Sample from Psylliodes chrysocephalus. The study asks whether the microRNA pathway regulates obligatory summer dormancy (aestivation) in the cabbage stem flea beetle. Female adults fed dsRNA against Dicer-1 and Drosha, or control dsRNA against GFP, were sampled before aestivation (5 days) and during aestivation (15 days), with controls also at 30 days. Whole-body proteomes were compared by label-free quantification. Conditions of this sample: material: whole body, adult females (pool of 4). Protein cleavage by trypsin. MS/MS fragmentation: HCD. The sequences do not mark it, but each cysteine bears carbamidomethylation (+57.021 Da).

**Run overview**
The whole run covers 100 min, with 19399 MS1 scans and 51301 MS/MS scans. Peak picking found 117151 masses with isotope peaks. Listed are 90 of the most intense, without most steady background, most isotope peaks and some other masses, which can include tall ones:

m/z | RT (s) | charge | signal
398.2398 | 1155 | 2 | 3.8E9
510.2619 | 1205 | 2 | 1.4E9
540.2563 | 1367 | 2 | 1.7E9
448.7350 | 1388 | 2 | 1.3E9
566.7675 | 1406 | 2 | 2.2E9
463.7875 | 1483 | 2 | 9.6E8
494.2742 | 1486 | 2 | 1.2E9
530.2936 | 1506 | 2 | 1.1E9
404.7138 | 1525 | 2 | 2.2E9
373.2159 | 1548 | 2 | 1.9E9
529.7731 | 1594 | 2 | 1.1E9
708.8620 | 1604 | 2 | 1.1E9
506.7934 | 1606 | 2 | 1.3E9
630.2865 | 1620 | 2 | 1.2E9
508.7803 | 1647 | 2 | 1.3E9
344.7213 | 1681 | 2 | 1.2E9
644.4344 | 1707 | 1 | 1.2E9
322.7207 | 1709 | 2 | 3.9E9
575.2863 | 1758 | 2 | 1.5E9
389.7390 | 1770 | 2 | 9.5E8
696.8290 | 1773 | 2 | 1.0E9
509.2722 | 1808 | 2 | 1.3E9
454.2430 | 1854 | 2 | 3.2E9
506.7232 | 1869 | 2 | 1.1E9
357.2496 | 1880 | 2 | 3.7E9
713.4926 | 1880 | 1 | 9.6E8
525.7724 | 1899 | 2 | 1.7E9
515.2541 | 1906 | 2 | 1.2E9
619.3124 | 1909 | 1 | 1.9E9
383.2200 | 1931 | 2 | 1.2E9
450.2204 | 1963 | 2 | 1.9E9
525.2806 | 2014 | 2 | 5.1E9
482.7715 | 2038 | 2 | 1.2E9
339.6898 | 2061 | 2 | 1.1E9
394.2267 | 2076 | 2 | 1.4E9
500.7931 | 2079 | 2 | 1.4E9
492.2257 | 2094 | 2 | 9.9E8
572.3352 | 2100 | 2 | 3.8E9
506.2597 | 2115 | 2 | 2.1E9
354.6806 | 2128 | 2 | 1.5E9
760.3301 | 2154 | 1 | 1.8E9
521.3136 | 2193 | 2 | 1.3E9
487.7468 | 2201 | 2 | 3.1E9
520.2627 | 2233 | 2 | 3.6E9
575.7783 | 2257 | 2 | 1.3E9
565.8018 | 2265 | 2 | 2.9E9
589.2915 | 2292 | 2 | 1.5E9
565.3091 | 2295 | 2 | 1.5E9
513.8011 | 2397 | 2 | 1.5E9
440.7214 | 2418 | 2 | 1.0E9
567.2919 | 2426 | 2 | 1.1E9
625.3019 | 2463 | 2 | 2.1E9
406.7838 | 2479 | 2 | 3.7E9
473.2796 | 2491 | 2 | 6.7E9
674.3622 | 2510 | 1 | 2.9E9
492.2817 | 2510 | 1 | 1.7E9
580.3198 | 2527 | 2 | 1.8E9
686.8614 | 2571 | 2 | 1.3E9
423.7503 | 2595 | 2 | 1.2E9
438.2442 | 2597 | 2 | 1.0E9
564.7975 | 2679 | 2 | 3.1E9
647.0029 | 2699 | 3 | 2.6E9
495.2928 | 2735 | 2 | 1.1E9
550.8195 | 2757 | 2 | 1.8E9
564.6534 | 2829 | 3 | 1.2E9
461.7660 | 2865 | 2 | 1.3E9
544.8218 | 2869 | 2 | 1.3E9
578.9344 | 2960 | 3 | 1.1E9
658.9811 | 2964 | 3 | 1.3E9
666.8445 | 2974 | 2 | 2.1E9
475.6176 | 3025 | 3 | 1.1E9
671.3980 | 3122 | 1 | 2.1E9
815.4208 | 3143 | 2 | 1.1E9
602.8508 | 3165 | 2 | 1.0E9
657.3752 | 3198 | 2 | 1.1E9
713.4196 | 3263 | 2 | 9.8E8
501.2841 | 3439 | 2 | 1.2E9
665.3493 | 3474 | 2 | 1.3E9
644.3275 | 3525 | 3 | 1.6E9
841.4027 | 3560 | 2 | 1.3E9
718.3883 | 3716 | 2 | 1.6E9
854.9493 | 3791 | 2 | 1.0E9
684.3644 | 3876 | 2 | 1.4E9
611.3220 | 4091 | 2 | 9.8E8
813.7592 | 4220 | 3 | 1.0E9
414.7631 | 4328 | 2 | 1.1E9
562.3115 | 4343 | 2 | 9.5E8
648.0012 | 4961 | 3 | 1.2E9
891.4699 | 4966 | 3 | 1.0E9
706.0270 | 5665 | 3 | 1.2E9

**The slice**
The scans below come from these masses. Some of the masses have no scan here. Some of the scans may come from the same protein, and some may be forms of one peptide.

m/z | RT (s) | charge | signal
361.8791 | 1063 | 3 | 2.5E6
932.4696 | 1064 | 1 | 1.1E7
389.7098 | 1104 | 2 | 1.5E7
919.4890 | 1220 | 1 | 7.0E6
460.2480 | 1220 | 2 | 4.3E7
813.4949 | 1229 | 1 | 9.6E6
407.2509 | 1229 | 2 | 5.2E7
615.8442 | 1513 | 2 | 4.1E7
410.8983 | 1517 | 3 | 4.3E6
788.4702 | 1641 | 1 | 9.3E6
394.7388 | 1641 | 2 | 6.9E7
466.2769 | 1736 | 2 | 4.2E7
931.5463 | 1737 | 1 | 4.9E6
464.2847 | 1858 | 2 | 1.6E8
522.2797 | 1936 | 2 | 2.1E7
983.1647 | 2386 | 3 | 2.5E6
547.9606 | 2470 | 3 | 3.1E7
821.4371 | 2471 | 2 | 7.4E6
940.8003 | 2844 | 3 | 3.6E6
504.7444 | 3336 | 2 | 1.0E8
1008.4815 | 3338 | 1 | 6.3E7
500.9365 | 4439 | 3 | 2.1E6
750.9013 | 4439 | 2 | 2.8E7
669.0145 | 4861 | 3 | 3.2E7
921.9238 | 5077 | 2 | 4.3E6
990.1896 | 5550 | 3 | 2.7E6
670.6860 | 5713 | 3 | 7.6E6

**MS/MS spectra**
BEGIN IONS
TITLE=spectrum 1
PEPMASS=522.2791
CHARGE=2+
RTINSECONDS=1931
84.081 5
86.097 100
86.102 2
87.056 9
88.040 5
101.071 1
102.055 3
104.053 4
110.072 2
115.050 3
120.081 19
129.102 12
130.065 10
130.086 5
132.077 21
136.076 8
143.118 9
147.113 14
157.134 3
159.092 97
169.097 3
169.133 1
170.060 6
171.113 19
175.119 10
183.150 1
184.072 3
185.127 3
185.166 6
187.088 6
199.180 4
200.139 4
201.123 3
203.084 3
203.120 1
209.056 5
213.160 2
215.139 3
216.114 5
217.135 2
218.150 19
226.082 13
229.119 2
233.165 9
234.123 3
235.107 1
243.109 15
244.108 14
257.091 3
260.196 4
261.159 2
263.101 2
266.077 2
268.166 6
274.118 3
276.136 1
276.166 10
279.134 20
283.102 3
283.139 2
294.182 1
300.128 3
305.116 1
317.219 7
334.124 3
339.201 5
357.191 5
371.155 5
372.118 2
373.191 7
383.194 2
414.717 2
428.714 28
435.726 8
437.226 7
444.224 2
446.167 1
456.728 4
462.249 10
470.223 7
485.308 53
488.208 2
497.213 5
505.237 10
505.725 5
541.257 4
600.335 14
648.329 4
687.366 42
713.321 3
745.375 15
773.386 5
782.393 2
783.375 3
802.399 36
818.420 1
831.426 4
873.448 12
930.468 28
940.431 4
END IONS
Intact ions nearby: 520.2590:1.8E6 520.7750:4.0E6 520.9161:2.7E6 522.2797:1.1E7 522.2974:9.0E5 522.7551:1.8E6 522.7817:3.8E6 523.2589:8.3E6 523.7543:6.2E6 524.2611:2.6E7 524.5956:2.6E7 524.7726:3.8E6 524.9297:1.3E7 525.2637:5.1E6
First choice: LGWSDPAVAK
Estimated probability: 0.99
Source protein: Ketoreductase domain-containing protein (PSYICH_LOCUS8297, A0A9P0CQE6)
Explained peaks: 84.081: Imm-K-NH3, 86.097: Imm-L/I, 88.040: Imm-D, 129.102: y1-H2O, 130.086: y1-NH3, 143.118: a2, 147.113: y1, 159.092: Imm-W, 169.097: internal PA, 171.113: b2, 200.139: y2-H2O, 201.123: y2-NH3, 216.114: internal GW-CO, 218.150: y2, 244.108: internal GW, 268.166: internal PAV, 274.118: internal WS, 317.219: y3, 339.201: internal PAVA, 357.191: b3, 371.155: internal SDPA, 383.194: internal DPAV, 428.714: y8-NH3++, 437.226: y8++, 444.224: b4, 446.167: internal GWSD, 456.728: y9-H2O++, 485.308: y5, 600.335: y6, 687.366: y7, 873.448: y8, 930.468: y9

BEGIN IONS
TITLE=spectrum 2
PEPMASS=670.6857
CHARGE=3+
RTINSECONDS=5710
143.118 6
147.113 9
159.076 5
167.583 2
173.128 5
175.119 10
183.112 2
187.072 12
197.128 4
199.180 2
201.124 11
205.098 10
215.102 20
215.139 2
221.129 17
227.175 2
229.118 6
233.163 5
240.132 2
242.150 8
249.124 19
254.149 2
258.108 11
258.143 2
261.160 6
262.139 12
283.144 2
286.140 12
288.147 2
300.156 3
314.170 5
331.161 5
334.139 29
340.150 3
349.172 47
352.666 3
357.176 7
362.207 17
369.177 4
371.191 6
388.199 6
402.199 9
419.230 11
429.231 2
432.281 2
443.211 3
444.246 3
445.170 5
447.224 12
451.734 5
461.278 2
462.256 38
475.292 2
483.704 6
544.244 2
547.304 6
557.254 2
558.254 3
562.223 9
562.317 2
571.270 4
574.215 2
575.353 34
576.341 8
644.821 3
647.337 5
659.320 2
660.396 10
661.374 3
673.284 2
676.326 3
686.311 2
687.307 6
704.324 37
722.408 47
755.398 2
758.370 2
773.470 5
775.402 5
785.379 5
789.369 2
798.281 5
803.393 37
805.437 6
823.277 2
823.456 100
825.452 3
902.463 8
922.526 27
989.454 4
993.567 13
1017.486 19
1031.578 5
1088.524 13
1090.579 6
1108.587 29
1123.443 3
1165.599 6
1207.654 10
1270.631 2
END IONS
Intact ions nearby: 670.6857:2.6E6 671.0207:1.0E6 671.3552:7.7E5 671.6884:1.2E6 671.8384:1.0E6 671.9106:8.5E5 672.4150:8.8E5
First choice: FGEIQEVVDAVTFLISDK
Estimated probability: 0.99
Source protein: Ketoreductase domain-containing protein (PSYICH_LOCUS8297, A0A9P0CQE6)
Explained peaks: 147.113: y1, 159.076: internal GE-CO, 173.128: internal VT-CO, 183.112: internal VT-H2O, 187.072: internal GE, 199.180: internal LI-CO, 201.124: internal VT, 205.098: b2, 215.102: internal VD, 221.129: internal TF-CO, 227.175: internal LI, 229.118: internal EV, 233.163: internal FL-CO, 242.150: internal IQ, 249.124: internal TF, 258.108: internal QE, 261.160: internal FL, 262.139: y2, 286.140: internal VDA, 300.156: internal GEI, 314.170: internal VVD, 331.161: y3-H2O, 334.139: b3, 349.172: y3, 357.176: internal QEV, 362.207: internal TFL, 371.191: internal EIQ, 419.230: a4, 429.231: internal LISD, 443.211: internal EVVD, 444.246: y4-H2O, 447.224: b4, 461.278: internal VTFL, 462.256: y4, 475.292: internal TFLI, 558.254: b5-NH3, 676.326: a6, 686.311: b6-H2O, 704.324: b6, 722.408: y6, 775.402: a7, 785.379: b7-H2O, 803.393: b7, 823.456: y7, 902.463: b8, 922.526: y8, 993.567: y9, 1017.486: b9, 1088.524: b10, 1090.579: y10-H2O, 1108.587: y10, 1207.654: y11, 1270.631: b12-H2O

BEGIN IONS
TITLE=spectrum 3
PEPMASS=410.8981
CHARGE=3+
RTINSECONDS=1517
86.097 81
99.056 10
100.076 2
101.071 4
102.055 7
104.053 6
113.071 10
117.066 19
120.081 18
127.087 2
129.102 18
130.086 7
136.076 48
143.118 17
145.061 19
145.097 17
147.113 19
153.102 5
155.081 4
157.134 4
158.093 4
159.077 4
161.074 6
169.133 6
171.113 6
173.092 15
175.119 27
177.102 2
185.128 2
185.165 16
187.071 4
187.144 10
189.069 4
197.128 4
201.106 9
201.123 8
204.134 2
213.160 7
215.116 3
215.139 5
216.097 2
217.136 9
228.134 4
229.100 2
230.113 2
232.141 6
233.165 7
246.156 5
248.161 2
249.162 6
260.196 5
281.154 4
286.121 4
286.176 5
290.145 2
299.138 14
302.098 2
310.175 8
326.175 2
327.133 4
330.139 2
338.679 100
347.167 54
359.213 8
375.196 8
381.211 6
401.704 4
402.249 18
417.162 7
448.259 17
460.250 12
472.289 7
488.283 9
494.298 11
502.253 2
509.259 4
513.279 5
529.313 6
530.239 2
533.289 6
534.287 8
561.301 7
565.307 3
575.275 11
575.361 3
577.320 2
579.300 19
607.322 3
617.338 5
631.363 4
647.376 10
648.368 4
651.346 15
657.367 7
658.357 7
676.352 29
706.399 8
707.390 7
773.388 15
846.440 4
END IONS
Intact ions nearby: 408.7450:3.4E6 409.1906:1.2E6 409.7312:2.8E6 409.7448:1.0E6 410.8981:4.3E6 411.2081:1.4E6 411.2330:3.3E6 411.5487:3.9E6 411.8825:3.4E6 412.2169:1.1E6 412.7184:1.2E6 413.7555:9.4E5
First choice: TALVTGASQGIGR
Estimated probability: 0.99
Source protein: Ketoreductase domain-containing protein (PSYICH_LOCUS8297, A0A9P0CQE6)
Explained peaks: 86.097: Imm-L/I, 101.071: Imm-Q, 145.097: a2, 155.081: b2-H2O, 158.093: y1-NH3, 173.092: b2, 175.119: y1, 215.116: y2-NH3, 232.141: y2, 286.176: b3, 402.249: y4, 513.279: y5-NH3, 617.338: y6, 846.440: y9
Likely co-fragmented peptide: KMVLGEDIGDR, charge 3, m/z 411.55; its peaks: 290.145: y2, 347.167: y3, 359.213: b3, 460.250: y4, 529.313: b5, 575.275: y5, 658.357: b6, 773.388: b7

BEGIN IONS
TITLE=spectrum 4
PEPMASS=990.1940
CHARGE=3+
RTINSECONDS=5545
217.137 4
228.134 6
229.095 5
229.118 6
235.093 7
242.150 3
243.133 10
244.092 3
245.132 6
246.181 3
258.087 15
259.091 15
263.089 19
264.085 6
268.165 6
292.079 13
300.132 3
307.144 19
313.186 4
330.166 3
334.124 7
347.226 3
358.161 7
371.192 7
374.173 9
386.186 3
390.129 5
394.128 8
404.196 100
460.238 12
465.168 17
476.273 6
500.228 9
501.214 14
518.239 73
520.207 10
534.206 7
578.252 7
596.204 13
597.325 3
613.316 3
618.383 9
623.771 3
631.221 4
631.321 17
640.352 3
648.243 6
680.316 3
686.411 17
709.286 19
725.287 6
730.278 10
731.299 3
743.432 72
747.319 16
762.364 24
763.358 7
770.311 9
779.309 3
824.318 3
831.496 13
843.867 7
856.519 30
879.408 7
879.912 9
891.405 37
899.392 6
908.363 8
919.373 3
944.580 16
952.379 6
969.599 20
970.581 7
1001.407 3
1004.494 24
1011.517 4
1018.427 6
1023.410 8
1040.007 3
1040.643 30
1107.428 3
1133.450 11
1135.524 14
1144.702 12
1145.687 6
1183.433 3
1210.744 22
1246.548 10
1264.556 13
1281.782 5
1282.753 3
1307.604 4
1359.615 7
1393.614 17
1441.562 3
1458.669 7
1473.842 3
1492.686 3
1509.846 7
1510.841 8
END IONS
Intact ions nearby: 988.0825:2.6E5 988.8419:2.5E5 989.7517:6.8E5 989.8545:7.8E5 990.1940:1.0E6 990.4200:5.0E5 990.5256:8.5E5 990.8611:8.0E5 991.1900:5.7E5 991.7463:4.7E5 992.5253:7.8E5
First choice: CMLENVGDVDLLVNNAGLAILGPLTEVK picked at isotope +1
Estimated probability: 0.90
Next best: CMLENVGDVDLLVN(+0.98)NAGLAILGPLTEVK, 0.05
Source protein: Ketoreductase domain-containing protein (PSYICH_LOCUS8297, A0A9P0CQE6)
Explained peaks for the leading candidate: 242.150: internal AGL, 246.181: y2, 264.085: a2, 268.165: internal LGP, 292.079: b2, 300.132: internal NNA, 313.186: internal AGLA, 330.166: internal TEV, 371.192: internal VGDV, 374.173: internal MLE, 476.273: y4, 534.206: b4, 631.221: b5-NH3, 648.243: b5, 686.411: y6, 743.432: y7, 747.319: b6, 856.519: y8, 919.373: b8, 969.599: y9, 1001.407: b9-NH3, 1018.427: b9, 1040.643: y10, 1133.450: b10, 1210.744: y12, 1246.548: b11, 1281.782: y13, 1359.615: b12

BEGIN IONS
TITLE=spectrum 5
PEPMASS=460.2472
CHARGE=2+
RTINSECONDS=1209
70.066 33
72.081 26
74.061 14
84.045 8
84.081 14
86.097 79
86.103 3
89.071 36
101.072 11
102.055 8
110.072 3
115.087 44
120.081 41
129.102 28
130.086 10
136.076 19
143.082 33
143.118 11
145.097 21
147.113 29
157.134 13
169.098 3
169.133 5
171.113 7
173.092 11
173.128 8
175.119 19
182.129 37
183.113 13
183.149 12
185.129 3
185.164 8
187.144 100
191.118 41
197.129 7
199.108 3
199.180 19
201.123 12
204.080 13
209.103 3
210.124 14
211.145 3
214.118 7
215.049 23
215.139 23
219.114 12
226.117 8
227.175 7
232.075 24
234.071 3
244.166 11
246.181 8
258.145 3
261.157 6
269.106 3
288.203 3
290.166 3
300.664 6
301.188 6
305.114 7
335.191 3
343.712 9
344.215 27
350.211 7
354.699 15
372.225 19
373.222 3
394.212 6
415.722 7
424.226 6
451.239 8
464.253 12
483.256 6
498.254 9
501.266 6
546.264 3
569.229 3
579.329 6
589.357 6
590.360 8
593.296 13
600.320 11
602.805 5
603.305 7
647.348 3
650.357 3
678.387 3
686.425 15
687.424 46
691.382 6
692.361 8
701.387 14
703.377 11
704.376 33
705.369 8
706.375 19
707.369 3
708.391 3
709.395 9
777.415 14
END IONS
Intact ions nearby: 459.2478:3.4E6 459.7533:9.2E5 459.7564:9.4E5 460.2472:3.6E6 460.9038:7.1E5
First choice: AAALEYGPK
Estimated probability: 0.99
Source protein: Ketoreductase domain-containing protein (PSYICH_LOCUS8297, A0A9P0CQE6)
Explained peaks: 70.066: Imm-P, 84.045: Imm-E-H2O, 84.081: Imm-K-NH3, 86.097: Imm-L/I, 102.055: Imm-E, 115.087: a2, 129.102: y1-H2O, 130.086: y1-NH3, 136.076: Imm-Y, 143.082: b2, 147.113: y1, 214.118: b3, 244.166: y2, 301.188: y3, 415.722: y8-H2O++, 451.239: parent-H2O++, 464.253: y4, 593.296: y5, 706.375: y6, 777.415: y7

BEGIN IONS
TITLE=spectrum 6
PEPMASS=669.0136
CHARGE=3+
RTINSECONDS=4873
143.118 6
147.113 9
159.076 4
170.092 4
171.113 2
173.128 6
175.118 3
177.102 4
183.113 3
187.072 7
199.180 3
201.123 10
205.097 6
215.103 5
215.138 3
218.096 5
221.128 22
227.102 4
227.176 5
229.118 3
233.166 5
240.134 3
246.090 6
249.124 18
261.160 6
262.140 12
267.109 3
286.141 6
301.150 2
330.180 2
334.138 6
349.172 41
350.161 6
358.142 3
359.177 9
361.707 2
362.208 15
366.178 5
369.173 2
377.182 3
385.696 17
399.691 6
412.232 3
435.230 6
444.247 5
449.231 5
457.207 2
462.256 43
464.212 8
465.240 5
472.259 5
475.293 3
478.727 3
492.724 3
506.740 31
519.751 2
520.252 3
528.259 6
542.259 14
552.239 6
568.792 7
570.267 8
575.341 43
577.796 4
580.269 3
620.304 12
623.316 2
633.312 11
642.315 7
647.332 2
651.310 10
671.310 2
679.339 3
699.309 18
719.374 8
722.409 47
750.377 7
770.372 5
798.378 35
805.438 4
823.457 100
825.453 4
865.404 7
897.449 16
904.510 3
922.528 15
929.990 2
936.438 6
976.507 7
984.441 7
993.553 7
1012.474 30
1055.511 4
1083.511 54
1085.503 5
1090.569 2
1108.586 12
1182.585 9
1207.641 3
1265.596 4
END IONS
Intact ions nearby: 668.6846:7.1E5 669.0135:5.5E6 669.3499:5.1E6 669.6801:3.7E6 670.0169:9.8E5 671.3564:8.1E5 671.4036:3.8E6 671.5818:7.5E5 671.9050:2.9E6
First choice: FGEVHEVVDAVTFLLSDK
Estimated probability: 0.99
Source protein: Ketoreductase domain-containing protein (PSYICH_LOCUS8297, A0A9P0CQE6)
Explained peaks: 143.118: internal AV-CO, 147.113: y1, 159.076: internal GE-CO, 171.113: internal AV, 173.128: internal VT-CO, 177.102: a2, 183.113: internal VT-H2O, 187.072: internal GE, 199.180: internal LL-CO, 201.123: internal VT, 205.097: b2, 215.103: internal VD, 221.128: internal TF-CO, 227.176: internal LL, 229.118: internal EV, 233.166: internal FL-CO, 249.124: internal TF, 261.160: internal FL, 262.140: y2, 267.109: internal HE, 286.141: internal GEV, 334.138: b3, 349.172: y3, 350.161: b6++, 361.707: y6++, 362.208: internal TFL, 366.178: internal EVH, 399.691: b7++, 412.232: y7++, 444.247: y4-H2O, 449.231: b8++, 462.256: y4, 475.293: internal TFLL, 506.740: b9++, 542.259: b10++, 570.267: b5, 575.341: y5, 633.312: b12-H2O++, 642.315: b12++, 699.309: b6, 722.409: y6, 798.378: b7, 805.438: y7-H2O, 823.457: y7, 897.449: b8, 904.510: y8-H2O, 922.528: y8, 993.553: y9, 1012.474: b9, 1055.511: a10, 1083.511: b10, 1090.569: y10-H2O, 1108.586: y10, 1182.585: b11

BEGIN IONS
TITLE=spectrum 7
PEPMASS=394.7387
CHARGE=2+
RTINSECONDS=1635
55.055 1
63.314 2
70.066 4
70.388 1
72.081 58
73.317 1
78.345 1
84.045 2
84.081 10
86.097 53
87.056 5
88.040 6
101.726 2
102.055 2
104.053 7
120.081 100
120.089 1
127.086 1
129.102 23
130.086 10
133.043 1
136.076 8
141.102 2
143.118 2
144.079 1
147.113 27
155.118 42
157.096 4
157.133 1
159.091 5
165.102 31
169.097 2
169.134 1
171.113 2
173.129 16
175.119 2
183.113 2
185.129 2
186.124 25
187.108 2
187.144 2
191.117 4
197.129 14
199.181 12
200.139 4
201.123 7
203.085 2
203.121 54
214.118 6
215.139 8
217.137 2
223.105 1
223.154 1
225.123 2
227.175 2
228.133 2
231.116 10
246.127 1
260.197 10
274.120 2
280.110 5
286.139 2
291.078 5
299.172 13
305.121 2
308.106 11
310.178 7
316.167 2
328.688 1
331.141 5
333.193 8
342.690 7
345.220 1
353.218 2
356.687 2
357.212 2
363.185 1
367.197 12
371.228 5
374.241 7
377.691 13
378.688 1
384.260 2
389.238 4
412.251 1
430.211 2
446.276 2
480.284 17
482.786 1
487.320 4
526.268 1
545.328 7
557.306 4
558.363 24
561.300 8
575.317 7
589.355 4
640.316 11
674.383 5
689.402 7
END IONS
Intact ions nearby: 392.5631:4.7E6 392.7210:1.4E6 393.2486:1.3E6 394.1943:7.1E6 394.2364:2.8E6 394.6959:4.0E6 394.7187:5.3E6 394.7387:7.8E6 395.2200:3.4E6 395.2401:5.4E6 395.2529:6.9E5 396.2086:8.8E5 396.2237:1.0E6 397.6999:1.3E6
First choice: VMAINIK
Estimated probability: 0.99
Source protein: Ketoreductase domain-containing protein (PSYICH_LOCUS8297, A0A9P0CQE6)
Explained peaks: 72.081: Imm-V, 84.081: Imm-K-NH3, 86.097: Imm-L/I, 87.056: Imm-N, 104.053: Imm-M, 129.102: y1-H2O, 130.086: y1-NH3, 147.113: y1, 203.121: a2, 231.116: b2, 260.197: y2, 299.172: internal AIN, 316.167: internal MAI, 357.212: y3-NH3, 374.241: y3, 430.211: internal MAIN, 487.320: y4, 558.363: y5, 689.402: y6

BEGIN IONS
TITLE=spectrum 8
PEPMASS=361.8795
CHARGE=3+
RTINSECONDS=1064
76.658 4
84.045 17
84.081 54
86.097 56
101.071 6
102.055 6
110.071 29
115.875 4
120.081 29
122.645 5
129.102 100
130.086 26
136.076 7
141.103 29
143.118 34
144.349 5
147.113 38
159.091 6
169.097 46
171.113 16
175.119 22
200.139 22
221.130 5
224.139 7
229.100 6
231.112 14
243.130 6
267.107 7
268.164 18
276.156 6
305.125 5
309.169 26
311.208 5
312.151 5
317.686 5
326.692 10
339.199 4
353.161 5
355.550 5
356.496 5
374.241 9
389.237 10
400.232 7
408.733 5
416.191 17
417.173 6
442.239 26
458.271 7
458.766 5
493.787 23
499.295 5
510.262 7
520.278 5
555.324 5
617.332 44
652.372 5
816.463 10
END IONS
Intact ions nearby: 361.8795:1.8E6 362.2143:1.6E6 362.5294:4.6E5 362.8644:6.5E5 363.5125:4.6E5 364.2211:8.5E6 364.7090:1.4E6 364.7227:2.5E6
First choice: PAVAKPMLEK
Estimated probability: 0.99
Source protein: Ketoreductase domain-containing protein (PSYICH_LOCUS8297, A0A9P0CQE6)
Explained peaks: 84.045: Imm-E-H2O, 84.081: Imm-K-NH3, 86.097: Imm-L/I, 102.055: Imm-E, 129.102: y1-H2O, 130.086: y1-NH3, 141.103: a2, 147.113: y1, 169.097: b2, 268.164: b3, 276.156: y2, 309.169: y5++, 311.208: a4, 339.199: b4, 389.237: y3, 408.733: y7++, 458.271: y8++, 493.787: y9++, 520.278: y4, 617.332: y5, 816.463: y7

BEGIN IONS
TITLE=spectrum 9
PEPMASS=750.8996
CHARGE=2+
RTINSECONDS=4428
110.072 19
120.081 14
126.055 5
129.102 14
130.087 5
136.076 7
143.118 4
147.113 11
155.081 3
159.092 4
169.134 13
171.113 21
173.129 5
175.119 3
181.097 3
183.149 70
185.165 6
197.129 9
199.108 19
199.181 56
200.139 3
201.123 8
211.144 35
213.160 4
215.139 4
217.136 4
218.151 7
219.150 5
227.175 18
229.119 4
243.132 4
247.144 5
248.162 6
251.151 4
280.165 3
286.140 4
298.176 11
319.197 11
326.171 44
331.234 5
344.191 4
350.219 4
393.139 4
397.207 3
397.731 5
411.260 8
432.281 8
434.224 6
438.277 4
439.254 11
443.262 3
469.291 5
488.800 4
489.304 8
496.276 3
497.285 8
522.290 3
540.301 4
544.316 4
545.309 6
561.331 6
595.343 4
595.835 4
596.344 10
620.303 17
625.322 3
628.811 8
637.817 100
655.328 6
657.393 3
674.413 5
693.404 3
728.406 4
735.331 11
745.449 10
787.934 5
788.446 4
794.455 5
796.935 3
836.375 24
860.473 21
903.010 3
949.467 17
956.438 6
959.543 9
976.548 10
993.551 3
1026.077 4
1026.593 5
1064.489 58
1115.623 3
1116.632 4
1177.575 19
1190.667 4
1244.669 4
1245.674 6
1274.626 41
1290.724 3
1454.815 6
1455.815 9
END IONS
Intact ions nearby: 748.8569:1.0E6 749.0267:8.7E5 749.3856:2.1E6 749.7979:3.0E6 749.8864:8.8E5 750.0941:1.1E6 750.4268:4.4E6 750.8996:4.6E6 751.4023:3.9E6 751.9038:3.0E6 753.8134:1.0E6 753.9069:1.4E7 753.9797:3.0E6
First choice: IIPLDLTDWDATK
Estimated probability: 0.99
Source protein: Ketoreductase domain-containing protein (PSYICH_LOCUS8297, A0A9P0CQE6)
Explained peaks: 129.102: y1-H2O, 130.087: y1-NH3, 147.113: y1, 159.092: Imm-W, 199.181: a2, 227.175: b2, 248.162: y2, 319.197: y3, 326.171: internal PLD, 434.224: y4, 439.254: internal IPLD, 540.301: internal PLDLT, 620.303: y5, 628.811: y11-H2O++, 637.817: y11++, 655.328: internal PLDLTD, 735.331: y6, 836.375: y7, 949.467: y8, 1064.489: y9, 1177.575: y10, 1274.626: y11

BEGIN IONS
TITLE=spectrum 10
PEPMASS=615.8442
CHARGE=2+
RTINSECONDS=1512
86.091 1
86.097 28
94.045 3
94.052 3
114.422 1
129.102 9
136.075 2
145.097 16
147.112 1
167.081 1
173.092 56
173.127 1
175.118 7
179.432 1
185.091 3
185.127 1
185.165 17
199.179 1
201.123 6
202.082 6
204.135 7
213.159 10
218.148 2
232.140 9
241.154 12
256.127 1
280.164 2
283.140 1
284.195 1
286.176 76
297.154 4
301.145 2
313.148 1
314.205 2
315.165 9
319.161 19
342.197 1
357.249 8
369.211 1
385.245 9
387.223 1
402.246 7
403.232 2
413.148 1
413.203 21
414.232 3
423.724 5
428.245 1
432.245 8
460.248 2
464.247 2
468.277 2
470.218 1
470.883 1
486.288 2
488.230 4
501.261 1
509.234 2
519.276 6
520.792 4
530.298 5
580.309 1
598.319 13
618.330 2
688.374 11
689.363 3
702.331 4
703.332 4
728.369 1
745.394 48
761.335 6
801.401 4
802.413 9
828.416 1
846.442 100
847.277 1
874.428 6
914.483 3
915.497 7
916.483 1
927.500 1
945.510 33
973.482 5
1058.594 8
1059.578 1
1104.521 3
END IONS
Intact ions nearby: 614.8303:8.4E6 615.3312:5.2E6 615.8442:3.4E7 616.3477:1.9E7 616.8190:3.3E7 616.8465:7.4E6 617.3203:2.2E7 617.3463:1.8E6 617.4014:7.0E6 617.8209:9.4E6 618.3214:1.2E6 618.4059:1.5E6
The same neutral mass as scan 3, in a different charge state and at about the same time. Shared peaks include scan 3's b2, b3, y1, y2, y4 and y9.
First choice: TALVTGASQGIGR
Estimated probability: 0.99
Source protein: Ketoreductase domain-containing protein (PSYICH_LOCUS8297, A0A9P0CQE6)
Explained peaks: 86.097: Imm-L/I, 145.097: a2, 173.092: b2, 173.127: internal VT-CO, 175.118: y1, 185.127: internal AL, 185.165: internal LV-CO, 201.123: internal VT, 213.159: internal LV, 232.140: y2, 284.195: internal ALV, 286.176: b3, 314.205: internal LVT, 357.249: a4, 385.245: b4, 402.246: y4, 423.724: y9++, 468.277: b5-H2O, 486.288: b5, 520.792: y11-H2O++, 688.374: y7, 728.369: y8-NH3, 745.394: y8, 846.442: y9, 927.500: y10-H2O, 945.510: y10, 1058.594: y11

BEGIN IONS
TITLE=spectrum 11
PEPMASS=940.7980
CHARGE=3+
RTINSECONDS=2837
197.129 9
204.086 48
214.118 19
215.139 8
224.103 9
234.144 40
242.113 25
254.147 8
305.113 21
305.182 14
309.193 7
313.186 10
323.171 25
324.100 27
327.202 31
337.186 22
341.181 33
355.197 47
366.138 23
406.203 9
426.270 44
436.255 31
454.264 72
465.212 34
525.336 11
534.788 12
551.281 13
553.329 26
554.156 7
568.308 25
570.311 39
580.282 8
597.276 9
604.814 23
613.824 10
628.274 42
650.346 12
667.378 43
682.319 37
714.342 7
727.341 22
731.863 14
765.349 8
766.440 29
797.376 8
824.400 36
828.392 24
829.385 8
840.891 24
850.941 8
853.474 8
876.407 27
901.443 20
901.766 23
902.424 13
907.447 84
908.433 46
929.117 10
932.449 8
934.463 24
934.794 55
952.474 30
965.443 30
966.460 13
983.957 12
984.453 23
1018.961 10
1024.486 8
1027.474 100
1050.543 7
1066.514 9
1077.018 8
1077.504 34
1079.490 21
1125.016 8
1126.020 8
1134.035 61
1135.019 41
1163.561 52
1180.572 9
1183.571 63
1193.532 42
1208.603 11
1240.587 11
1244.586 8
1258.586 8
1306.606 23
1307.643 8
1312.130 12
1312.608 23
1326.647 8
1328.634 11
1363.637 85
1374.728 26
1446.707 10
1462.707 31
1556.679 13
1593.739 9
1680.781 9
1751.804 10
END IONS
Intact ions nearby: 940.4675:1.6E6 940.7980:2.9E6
First choice: VPGSIVNVSSQASMVGLNNHTVYCASK picked at isotope +1
Estimated probability: 0.99
Source protein: Ketoreductase domain-containing protein (PSYICH_LOCUS8297, A0A9P0CQE6)
Explained peaks: 197.129: b2, 214.118: internal VN, 224.103: y4-H2O++, 234.144: y2, 242.113: internal PGS, 254.147: b3, 305.182: y3, 313.186: a4, 323.171: b4-H2O, 324.100: internal YC, 327.202: internal IVN, 341.181: b4, 355.197: internal PGSI, 426.270: a5, 436.255: b5-H2O, 454.264: b5, 465.212: y4, 525.336: a6, 553.329: b6, 568.308: internal PGSIVN, 597.276: y10++, 628.274: y5, 650.346: b7-NH3, 667.378: b7, 682.319: y12++, 727.341: y6, 731.863: y13++, 766.440: b8, 797.376: y14++, 828.392: y7, 840.891: y15++, 853.474: b9, 876.407: y16++, 934.463: parent-H2O+++, 934.794: parent-NH3+++, 965.443: y8, 983.957: y18++, 984.453: y18++ isotope, 1018.961: y19-NH3++, 1027.474: y19++, 1050.543: b11-H2O, 1077.018: y20++, 1079.490: y9, 1125.016: y21-H2O++, 1134.035: y21++, 1183.571: y22++, 1193.532: y10, 1208.603: b13-H2O, 1306.606: y11, 1312.130: y25++, 1328.634: b26-NH3++, 1363.637: y12, 1462.707: y13, 1593.739: y14, 1680.781: y15, 1751.804: y16

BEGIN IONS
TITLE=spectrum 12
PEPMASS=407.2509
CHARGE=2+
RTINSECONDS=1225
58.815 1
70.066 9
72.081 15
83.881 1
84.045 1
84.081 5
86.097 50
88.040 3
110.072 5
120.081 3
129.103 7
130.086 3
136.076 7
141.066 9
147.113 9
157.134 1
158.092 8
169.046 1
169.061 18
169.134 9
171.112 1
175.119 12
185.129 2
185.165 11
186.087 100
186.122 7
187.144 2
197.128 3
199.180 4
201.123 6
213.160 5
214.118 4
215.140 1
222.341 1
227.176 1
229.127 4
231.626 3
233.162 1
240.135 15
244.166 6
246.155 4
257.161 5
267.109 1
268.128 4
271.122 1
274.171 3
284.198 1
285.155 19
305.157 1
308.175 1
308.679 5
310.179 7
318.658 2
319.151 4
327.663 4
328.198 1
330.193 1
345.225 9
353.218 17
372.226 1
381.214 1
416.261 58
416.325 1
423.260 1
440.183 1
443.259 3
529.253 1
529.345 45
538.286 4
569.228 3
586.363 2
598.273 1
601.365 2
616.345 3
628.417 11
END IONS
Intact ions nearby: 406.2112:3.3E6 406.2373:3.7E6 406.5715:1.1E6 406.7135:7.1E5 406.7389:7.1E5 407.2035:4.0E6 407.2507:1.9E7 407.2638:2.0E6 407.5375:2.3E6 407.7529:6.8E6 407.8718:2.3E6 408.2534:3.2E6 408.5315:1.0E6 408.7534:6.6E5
First choice: ANVIAVAR
Estimated probability: 0.99
Source protein: Ketoreductase domain-containing protein (PSYICH_LOCUS8297, A0A9P0CQE6)
Explained peaks: 72.081: Imm-V, 86.097: Imm-L/I, 157.134: internal IA-CO, 158.092: a2, 169.061: b2-NH3, 171.112: internal AV, 175.119: y1, 185.129: internal IA, 185.165: internal VI-CO, 186.087: b2, 186.122: internal NV-CO, 213.160: internal VI, 214.118: internal NV, 229.127: y2-NH3, 246.155: y2, 257.161: a3, 268.128: b3-NH3, 284.198: internal VIA, 285.155: b3, 328.198: y3-NH3, 345.225: y3, 381.214: b4-NH3, 416.261: y4, 529.345: y5, 628.417: y6

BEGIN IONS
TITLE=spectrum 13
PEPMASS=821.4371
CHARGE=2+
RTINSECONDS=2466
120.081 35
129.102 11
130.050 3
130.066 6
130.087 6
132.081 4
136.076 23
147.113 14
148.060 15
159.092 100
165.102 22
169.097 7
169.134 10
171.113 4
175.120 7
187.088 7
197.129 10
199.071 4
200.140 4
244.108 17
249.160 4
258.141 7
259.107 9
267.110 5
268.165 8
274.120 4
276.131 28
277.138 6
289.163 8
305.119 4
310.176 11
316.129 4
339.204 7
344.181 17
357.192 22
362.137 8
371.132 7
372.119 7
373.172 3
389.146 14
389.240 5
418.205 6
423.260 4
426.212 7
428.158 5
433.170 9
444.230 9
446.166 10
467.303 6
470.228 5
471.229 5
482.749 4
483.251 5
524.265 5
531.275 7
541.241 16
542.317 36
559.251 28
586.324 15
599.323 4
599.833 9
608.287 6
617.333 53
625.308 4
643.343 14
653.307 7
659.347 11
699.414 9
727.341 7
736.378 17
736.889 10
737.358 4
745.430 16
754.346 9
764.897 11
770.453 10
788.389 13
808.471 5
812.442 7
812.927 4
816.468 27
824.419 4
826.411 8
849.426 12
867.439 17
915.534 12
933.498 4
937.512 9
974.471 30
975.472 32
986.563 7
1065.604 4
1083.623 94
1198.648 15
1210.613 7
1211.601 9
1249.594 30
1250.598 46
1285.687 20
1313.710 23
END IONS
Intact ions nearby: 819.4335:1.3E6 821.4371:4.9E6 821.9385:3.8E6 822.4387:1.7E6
Compared with scan 8, this peptide measures about 558.24 Da heavier. Shared peaks include scan 8's y1, y3, y5 and y7. Shifted by that mass: that scan's b2 to 727.341 (b7 here), b3 to 826.411 (b8 here).
First choice: LGWSDPAVAKPMLEK
Estimated probability: 0.99
Source protein: Ketoreductase domain-containing protein (PSYICH_LOCUS8297, A0A9P0CQE6)
Explained peaks: 129.102: y1-H2O, 130.087: y1-NH3, 147.113: y1, 159.092: Imm-W, 169.097: internal PA, 171.113: b2, 200.140: internal AK, 244.108: internal GW, 258.141: y2-H2O, 268.165: internal PAV, 274.120: internal WS, 339.204: internal PAVA, 357.192: b3, 389.146: internal WSD, 389.240: y3, 426.212: b4-H2O, 444.230: b4, 446.166: internal GWSD, 471.229: internal PMLE, 541.241: b5-H2O, 542.317: y10++, 559.251: b5, 599.323: y5-H2O, 599.833: y11++, 617.333: y5, 643.343: y12++, 727.341: b7, 736.378: y13++, 745.430: y6, 764.897: y14++, 812.442: parent-H2O++, 812.927: parent-NH3++, 816.468: y7, 826.411: b8, 915.534: y8, 986.563: y9, 1065.604: y10-H2O, 1083.623: y10, 1198.648: y11, 1285.687: y12

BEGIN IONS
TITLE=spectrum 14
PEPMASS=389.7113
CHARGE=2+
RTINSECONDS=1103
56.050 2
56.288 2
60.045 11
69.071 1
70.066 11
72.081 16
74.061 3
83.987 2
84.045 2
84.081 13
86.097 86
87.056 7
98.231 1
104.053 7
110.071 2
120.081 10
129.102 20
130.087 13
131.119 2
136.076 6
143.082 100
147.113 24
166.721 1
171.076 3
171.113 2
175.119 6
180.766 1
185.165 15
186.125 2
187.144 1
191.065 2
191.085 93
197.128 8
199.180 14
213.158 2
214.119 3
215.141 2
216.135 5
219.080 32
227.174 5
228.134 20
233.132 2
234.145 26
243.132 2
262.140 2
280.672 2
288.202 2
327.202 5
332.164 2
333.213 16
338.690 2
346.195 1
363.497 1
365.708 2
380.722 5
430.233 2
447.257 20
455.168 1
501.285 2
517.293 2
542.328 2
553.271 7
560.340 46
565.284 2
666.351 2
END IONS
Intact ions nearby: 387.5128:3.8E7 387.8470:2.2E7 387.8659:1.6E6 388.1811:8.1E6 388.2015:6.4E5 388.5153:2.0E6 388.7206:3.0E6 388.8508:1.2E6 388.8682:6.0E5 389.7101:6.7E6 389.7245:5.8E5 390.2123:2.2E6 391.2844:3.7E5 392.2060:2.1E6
First choice: SMINVSK
Estimated probability: 0.99
Source protein: Ketoreductase domain-containing protein (PSYICH_LOCUS8297, A0A9P0CQE6)
Explained peaks: 60.045: a1, 72.081: Imm-V, 84.081: Imm-K-NH3, 86.097: Imm-L/I, 87.056: Imm-N, 104.053: Imm-M, 129.102: y1-H2O, 130.087: y1-NH3, 147.113: y1, 186.125: internal NV-CO, 191.085: a2, 214.119: internal NV, 216.135: y2-H2O, 219.080: b2, 228.134: internal IN, 234.145: y2, 280.672: y5++, 327.202: internal INV, 332.164: b3, 333.213: y3, 346.195: y6++, 430.233: y4-NH3, 447.257: y4, 542.328: y5-H2O, 560.340: y5

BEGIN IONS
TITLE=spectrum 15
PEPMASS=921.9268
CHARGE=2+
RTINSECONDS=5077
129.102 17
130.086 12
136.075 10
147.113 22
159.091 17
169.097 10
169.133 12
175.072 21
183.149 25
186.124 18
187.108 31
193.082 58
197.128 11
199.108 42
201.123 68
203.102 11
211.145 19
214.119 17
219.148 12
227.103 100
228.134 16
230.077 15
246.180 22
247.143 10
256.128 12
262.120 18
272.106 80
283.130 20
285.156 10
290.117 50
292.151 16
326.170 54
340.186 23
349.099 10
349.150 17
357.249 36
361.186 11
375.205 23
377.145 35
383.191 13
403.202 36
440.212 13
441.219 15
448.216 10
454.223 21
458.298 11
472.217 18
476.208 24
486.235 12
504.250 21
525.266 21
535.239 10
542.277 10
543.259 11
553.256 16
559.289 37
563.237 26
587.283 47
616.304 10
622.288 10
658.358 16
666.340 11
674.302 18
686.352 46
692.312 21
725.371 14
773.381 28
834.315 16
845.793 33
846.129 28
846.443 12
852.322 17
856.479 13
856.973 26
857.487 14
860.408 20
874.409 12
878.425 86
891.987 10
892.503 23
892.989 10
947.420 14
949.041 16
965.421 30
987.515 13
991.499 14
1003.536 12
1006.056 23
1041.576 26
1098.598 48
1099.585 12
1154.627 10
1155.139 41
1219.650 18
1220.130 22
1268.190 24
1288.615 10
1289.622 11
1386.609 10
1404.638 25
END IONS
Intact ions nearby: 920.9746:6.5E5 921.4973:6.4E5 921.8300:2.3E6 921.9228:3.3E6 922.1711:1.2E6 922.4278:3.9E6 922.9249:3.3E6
First choice: ASMITGMCLPIDGGFVSS
Estimated probability: 0.99
Source protein: Ketoreductase domain-containing protein (PSYICH_LOCUS8297, A0A9P0CQE6)
Explained peaks: 175.072: y2-H2O, 193.082: y2, 230.077: internal DGG, 262.120: a3, 272.106: b3-H2O, 290.117: b3, 292.151: y3, 326.170: internal PID, 349.099: internal GMC, 361.186: internal GGFV, 375.205: a4, 377.145: internal DGGF, 383.191: internal PIDG, 403.202: b4, 440.212: internal PIDGG, 486.235: b5-H2O, 504.250: b5, 543.259: b6-H2O, 553.256: y6, 587.283: internal PIDGGF, 674.302: b7-H2O, 692.312: b7, 860.408: y9-H2O, 878.425: y9, 947.420: b9-H2O, 965.421: b9, 991.499: y10, 1386.609: b14-H2O, 1404.638: b14

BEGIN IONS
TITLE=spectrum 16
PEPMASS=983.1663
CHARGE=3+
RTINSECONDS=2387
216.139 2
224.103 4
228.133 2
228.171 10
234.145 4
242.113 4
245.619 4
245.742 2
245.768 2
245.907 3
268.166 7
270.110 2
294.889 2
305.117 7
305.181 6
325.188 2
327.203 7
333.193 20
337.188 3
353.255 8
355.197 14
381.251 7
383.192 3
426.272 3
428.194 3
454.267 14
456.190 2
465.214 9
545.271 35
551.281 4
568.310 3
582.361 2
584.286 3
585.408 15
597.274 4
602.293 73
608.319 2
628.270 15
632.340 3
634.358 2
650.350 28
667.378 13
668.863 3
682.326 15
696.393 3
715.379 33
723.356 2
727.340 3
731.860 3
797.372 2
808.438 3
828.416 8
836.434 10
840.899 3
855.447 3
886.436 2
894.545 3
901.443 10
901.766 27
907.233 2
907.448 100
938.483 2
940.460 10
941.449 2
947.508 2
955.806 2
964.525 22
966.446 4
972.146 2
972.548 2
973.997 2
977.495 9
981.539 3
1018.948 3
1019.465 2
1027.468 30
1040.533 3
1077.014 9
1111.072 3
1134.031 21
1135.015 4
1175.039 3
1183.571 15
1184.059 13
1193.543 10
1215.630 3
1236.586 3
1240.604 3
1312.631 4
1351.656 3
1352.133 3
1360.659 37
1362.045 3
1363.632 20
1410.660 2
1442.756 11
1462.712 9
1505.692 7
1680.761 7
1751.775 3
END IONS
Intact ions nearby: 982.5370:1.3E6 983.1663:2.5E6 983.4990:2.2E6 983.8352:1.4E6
First choice: KVPGSIVNVSSQASMVGLNNHTVYCASK
Estimated probability: 0.98
Source protein: Ketoreductase domain-containing protein (PSYICH_LOCUS8297, A0A9P0CQE6)
Explained peaks: 216.139: y2-H2O, 224.103: y4-H2O++, 228.171: b2, 234.145: y2, 242.113: internal PGS, 305.181: y3, 327.203: internal IVN, 355.197: internal PGSI, 426.272: internal IVNV, 454.267: internal PGSIV, 465.214: y4, 568.310: internal PGSIVN, 582.361: b6, 597.274: y10++, 628.270: y5, 634.358: b13++, 668.863: b14-H2O++, 682.326: y12++, 723.356: y13-NH3++, 727.340: y6, 731.860: y13++, 797.372: y14++, 840.899: y15++, 894.545: b9, 907.448: y26+++, 940.460: y17++, 977.495: parent-NH3+++, 1018.948: y19-NH3++, 1027.468: y19++, 1077.014: y20++, 1111.072: b22++, 1134.031: y21++, 1175.039: y22-NH3++, 1183.571: y22++, 1193.543: y10, 1351.656: y26-H2O++, 1352.133: y26-NH3++, 1360.659: y26++, 1363.632: y12, 1462.712: y13, 1680.761: y15

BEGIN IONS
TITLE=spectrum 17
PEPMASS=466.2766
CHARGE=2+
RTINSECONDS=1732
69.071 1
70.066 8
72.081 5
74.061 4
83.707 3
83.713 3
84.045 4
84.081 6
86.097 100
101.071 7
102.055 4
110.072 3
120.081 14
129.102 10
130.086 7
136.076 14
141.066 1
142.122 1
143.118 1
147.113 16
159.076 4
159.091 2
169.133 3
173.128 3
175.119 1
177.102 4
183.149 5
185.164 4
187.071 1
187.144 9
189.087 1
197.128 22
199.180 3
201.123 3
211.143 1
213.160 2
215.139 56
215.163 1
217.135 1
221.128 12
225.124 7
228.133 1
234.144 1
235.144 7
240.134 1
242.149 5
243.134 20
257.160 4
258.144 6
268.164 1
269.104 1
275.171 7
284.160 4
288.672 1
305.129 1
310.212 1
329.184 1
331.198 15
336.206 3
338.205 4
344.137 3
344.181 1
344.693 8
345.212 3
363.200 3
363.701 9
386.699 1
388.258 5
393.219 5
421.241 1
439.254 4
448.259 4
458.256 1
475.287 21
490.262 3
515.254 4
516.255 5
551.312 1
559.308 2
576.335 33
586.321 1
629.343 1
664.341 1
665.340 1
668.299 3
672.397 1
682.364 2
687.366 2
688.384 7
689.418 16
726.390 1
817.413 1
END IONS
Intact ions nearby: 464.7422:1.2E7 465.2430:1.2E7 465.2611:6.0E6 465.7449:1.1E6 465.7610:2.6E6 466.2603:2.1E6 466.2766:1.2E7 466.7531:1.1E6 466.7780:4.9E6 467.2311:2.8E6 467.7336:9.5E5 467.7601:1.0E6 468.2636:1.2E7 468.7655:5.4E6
First choice: ELLTSLQK
Estimated probability: 0.99
Source protein: Ketoreductase domain-containing protein (PSYICH_LOCUS8297, A0A9P0CQE6)
Explained peaks: 74.061: Imm-T, 84.045: Imm-E-H2O, 84.081: Imm-K-NH3, 86.097: Imm-L/I, 101.071: Imm-Q, 102.055: a1, 129.102: y1-H2O, 130.086: y1-NH3, 147.113: y1, 173.128: internal SL-CO, 189.087: internal TS, 201.123: internal SL, 215.139: a2, 225.124: b2-H2O, 242.149: internal LQ, 243.134: b2, 257.160: y2-H2O, 258.144: y2-NH3, 275.171: y2, 288.672: y5++, 329.184: internal SLQ, 336.206: y6-H2O++, 338.205: b3-H2O, 345.212: y6++, 388.258: y3, 439.254: b4-H2O, 458.256: y4-NH3, 475.287: y4, 559.308: y5-NH3, 576.335: y5, 672.397: y6-NH3, 689.418: y6

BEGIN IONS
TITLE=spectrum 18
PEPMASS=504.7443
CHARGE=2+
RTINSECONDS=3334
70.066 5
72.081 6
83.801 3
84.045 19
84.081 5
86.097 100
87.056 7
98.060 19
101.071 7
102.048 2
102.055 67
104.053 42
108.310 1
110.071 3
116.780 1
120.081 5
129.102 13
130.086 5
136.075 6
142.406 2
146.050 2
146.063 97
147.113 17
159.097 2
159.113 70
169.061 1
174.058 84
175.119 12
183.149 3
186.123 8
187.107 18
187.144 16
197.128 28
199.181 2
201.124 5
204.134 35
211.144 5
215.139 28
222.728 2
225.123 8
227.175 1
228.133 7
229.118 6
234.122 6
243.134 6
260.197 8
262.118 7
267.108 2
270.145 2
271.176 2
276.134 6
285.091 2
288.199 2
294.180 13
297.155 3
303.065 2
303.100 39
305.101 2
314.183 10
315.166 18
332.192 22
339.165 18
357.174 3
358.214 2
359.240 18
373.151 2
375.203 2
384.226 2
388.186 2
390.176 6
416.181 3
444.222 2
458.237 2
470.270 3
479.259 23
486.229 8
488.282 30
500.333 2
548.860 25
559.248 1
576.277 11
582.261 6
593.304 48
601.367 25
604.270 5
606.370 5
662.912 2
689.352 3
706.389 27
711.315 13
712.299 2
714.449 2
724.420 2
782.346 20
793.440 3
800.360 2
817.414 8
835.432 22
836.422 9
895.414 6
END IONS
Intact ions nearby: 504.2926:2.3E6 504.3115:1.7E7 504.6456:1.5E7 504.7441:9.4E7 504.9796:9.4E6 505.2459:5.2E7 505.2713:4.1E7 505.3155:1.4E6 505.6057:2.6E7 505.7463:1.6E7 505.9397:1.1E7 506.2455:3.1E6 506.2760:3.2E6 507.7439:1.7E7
First choice: (+42.01)-MEINFQGK
Estimated probability: 0.99
Source protein: Ketoreductase domain-containing protein (PSYICH_LOCUS8297, A0A9P0CQE6)
Explained peaks: 84.045: Imm-E-H2O, 84.081: Imm-K-NH3, 86.097: Imm-L/I, 87.056: Imm-N, 101.071: Imm-Q, 102.055: Imm-E, 104.053: Imm-M, 120.081: Imm-F, 129.102: y1-H2O, 130.086: y1-NH3, 146.063: a1, 147.113: y1, 174.058: b1, 186.123: y2-H2O, 187.107: y2-NH3, 204.134: y2, 215.139: internal EI-CO, 225.123: internal EI-H2O, 228.133: internal IN, 234.122: internal NF-CO, 243.134: internal EI, 262.118: internal NF, 276.134: internal FQ, 285.091: b2-H2O, 297.155: y5++, 303.100: b2, 314.183: y3-H2O, 315.166: y3-NH3, 332.192: y3, 339.165: internal EIN-H2O, 357.174: internal EIN, 375.203: internal INF, 388.186: a3, 390.176: internal NFQ, 416.181: b3, 479.259: y4, 576.277: y5-NH3, 593.304: y5, 706.389: y6, 817.414: y7-H2O, 835.432: y7

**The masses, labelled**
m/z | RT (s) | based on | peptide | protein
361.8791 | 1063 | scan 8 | PAVAKPMLEK | Ketoreductase domain-containing protein (A0A9P0CQE6)
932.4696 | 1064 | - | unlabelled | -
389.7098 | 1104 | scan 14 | SMINVSK | Ketoreductase domain-containing protein (A0A9P0CQE6)
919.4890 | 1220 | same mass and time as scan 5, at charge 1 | AAALEYGPK | Ketoreductase domain-containing protein (A0A9P0CQE6)
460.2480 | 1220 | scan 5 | AAALEYGPK | Ketoreductase domain-containing protein (A0A9P0CQE6)
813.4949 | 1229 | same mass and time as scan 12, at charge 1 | ANVIAVAR | Ketoreductase domain-containing protein (A0A9P0CQE6)
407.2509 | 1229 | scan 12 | ANVIAVAR | Ketoreductase domain-containing protein (A0A9P0CQE6)
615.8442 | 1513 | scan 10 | TALVTGASQGIGR | Ketoreductase domain-containing protein (A0A9P0CQE6)
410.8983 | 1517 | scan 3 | TALVTGASQGIGR | Ketoreductase domain-containing protein (A0A9P0CQE6)
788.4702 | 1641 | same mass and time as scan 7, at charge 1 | VMAINIK | Ketoreductase domain-containing protein (A0A9P0CQE6)
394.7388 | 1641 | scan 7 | VMAINIK | Ketoreductase domain-containing protein (A0A9P0CQE6)
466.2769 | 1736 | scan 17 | ELLTSLQK | Ketoreductase domain-containing protein (A0A9P0CQE6)
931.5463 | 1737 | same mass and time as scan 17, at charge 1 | ELLTSLQK | Ketoreductase domain-containing protein (A0A9P0CQE6)
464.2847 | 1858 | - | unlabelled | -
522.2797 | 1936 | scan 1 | LGWSDPAVAK | Ketoreductase domain-containing protein (A0A9P0CQE6)
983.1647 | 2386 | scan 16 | KVPGSIVNVSSQASMVGLNNHTVYCASK | Ketoreductase domain-containing protein (A0A9P0CQE6)
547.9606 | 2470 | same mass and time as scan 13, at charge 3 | LGWSDPAVAKPMLEK | Ketoreductase domain-containing protein (A0A9P0CQE6)
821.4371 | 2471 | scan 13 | LGWSDPAVAKPMLEK | Ketoreductase domain-containing protein (A0A9P0CQE6)
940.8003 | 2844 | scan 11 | VPGSIVNVSSQASMVGLNNHTVYCASK picked at isotope +1 | Ketoreductase domain-containing protein (A0A9P0CQE6)
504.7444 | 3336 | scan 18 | (+42.01)-MEINFQGK | Ketoreductase domain-containing protein (A0A9P0CQE6)
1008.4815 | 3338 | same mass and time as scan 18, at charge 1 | (+42.01)-MEINFQGK | Ketoreductase domain-containing protein (A0A9P0CQE6)
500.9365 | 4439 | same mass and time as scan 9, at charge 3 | IIPLDLTDWDATK | Ketoreductase domain-containing protein (A0A9P0CQE6)
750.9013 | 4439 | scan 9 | IIPLDLTDWDATK | Ketoreductase domain-containing protein (A0A9P0CQE6)
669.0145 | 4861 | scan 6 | FGEVHEVVDAVTFLLSDK | Ketoreductase domain-containing protein (A0A9P0CQE6)
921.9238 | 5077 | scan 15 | ASMITGMCLPIDGGFVSS | Ketoreductase domain-containing protein (A0A9P0CQE6)
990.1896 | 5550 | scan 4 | CMLENVGDVDLLVNNAGLAILGPLTEVK picked at isotope +1 | Ketoreductase domain-containing protein (A0A9P0CQE6)
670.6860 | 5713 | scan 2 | FGEIQEVVDAVTFLISDK | Ketoreductase domain-containing protein (A0A9P0CQE6)

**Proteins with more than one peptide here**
- Scans 1, 2, 3, 4, 5, 6, 7, 8, 9, 10, 11, 12, 13, 14, 15, 16, 17 and 18: 17 peptides of Ketoreductase domain-containing protein (PSYICH_LOCUS8297, A0A9P0CQE6). These scans cover residues 1-21, 32-39, 42-49, 56-96, 103-116, 126-153, 162-170, 189-203, 209-226 and 347-382 of its 382 residues.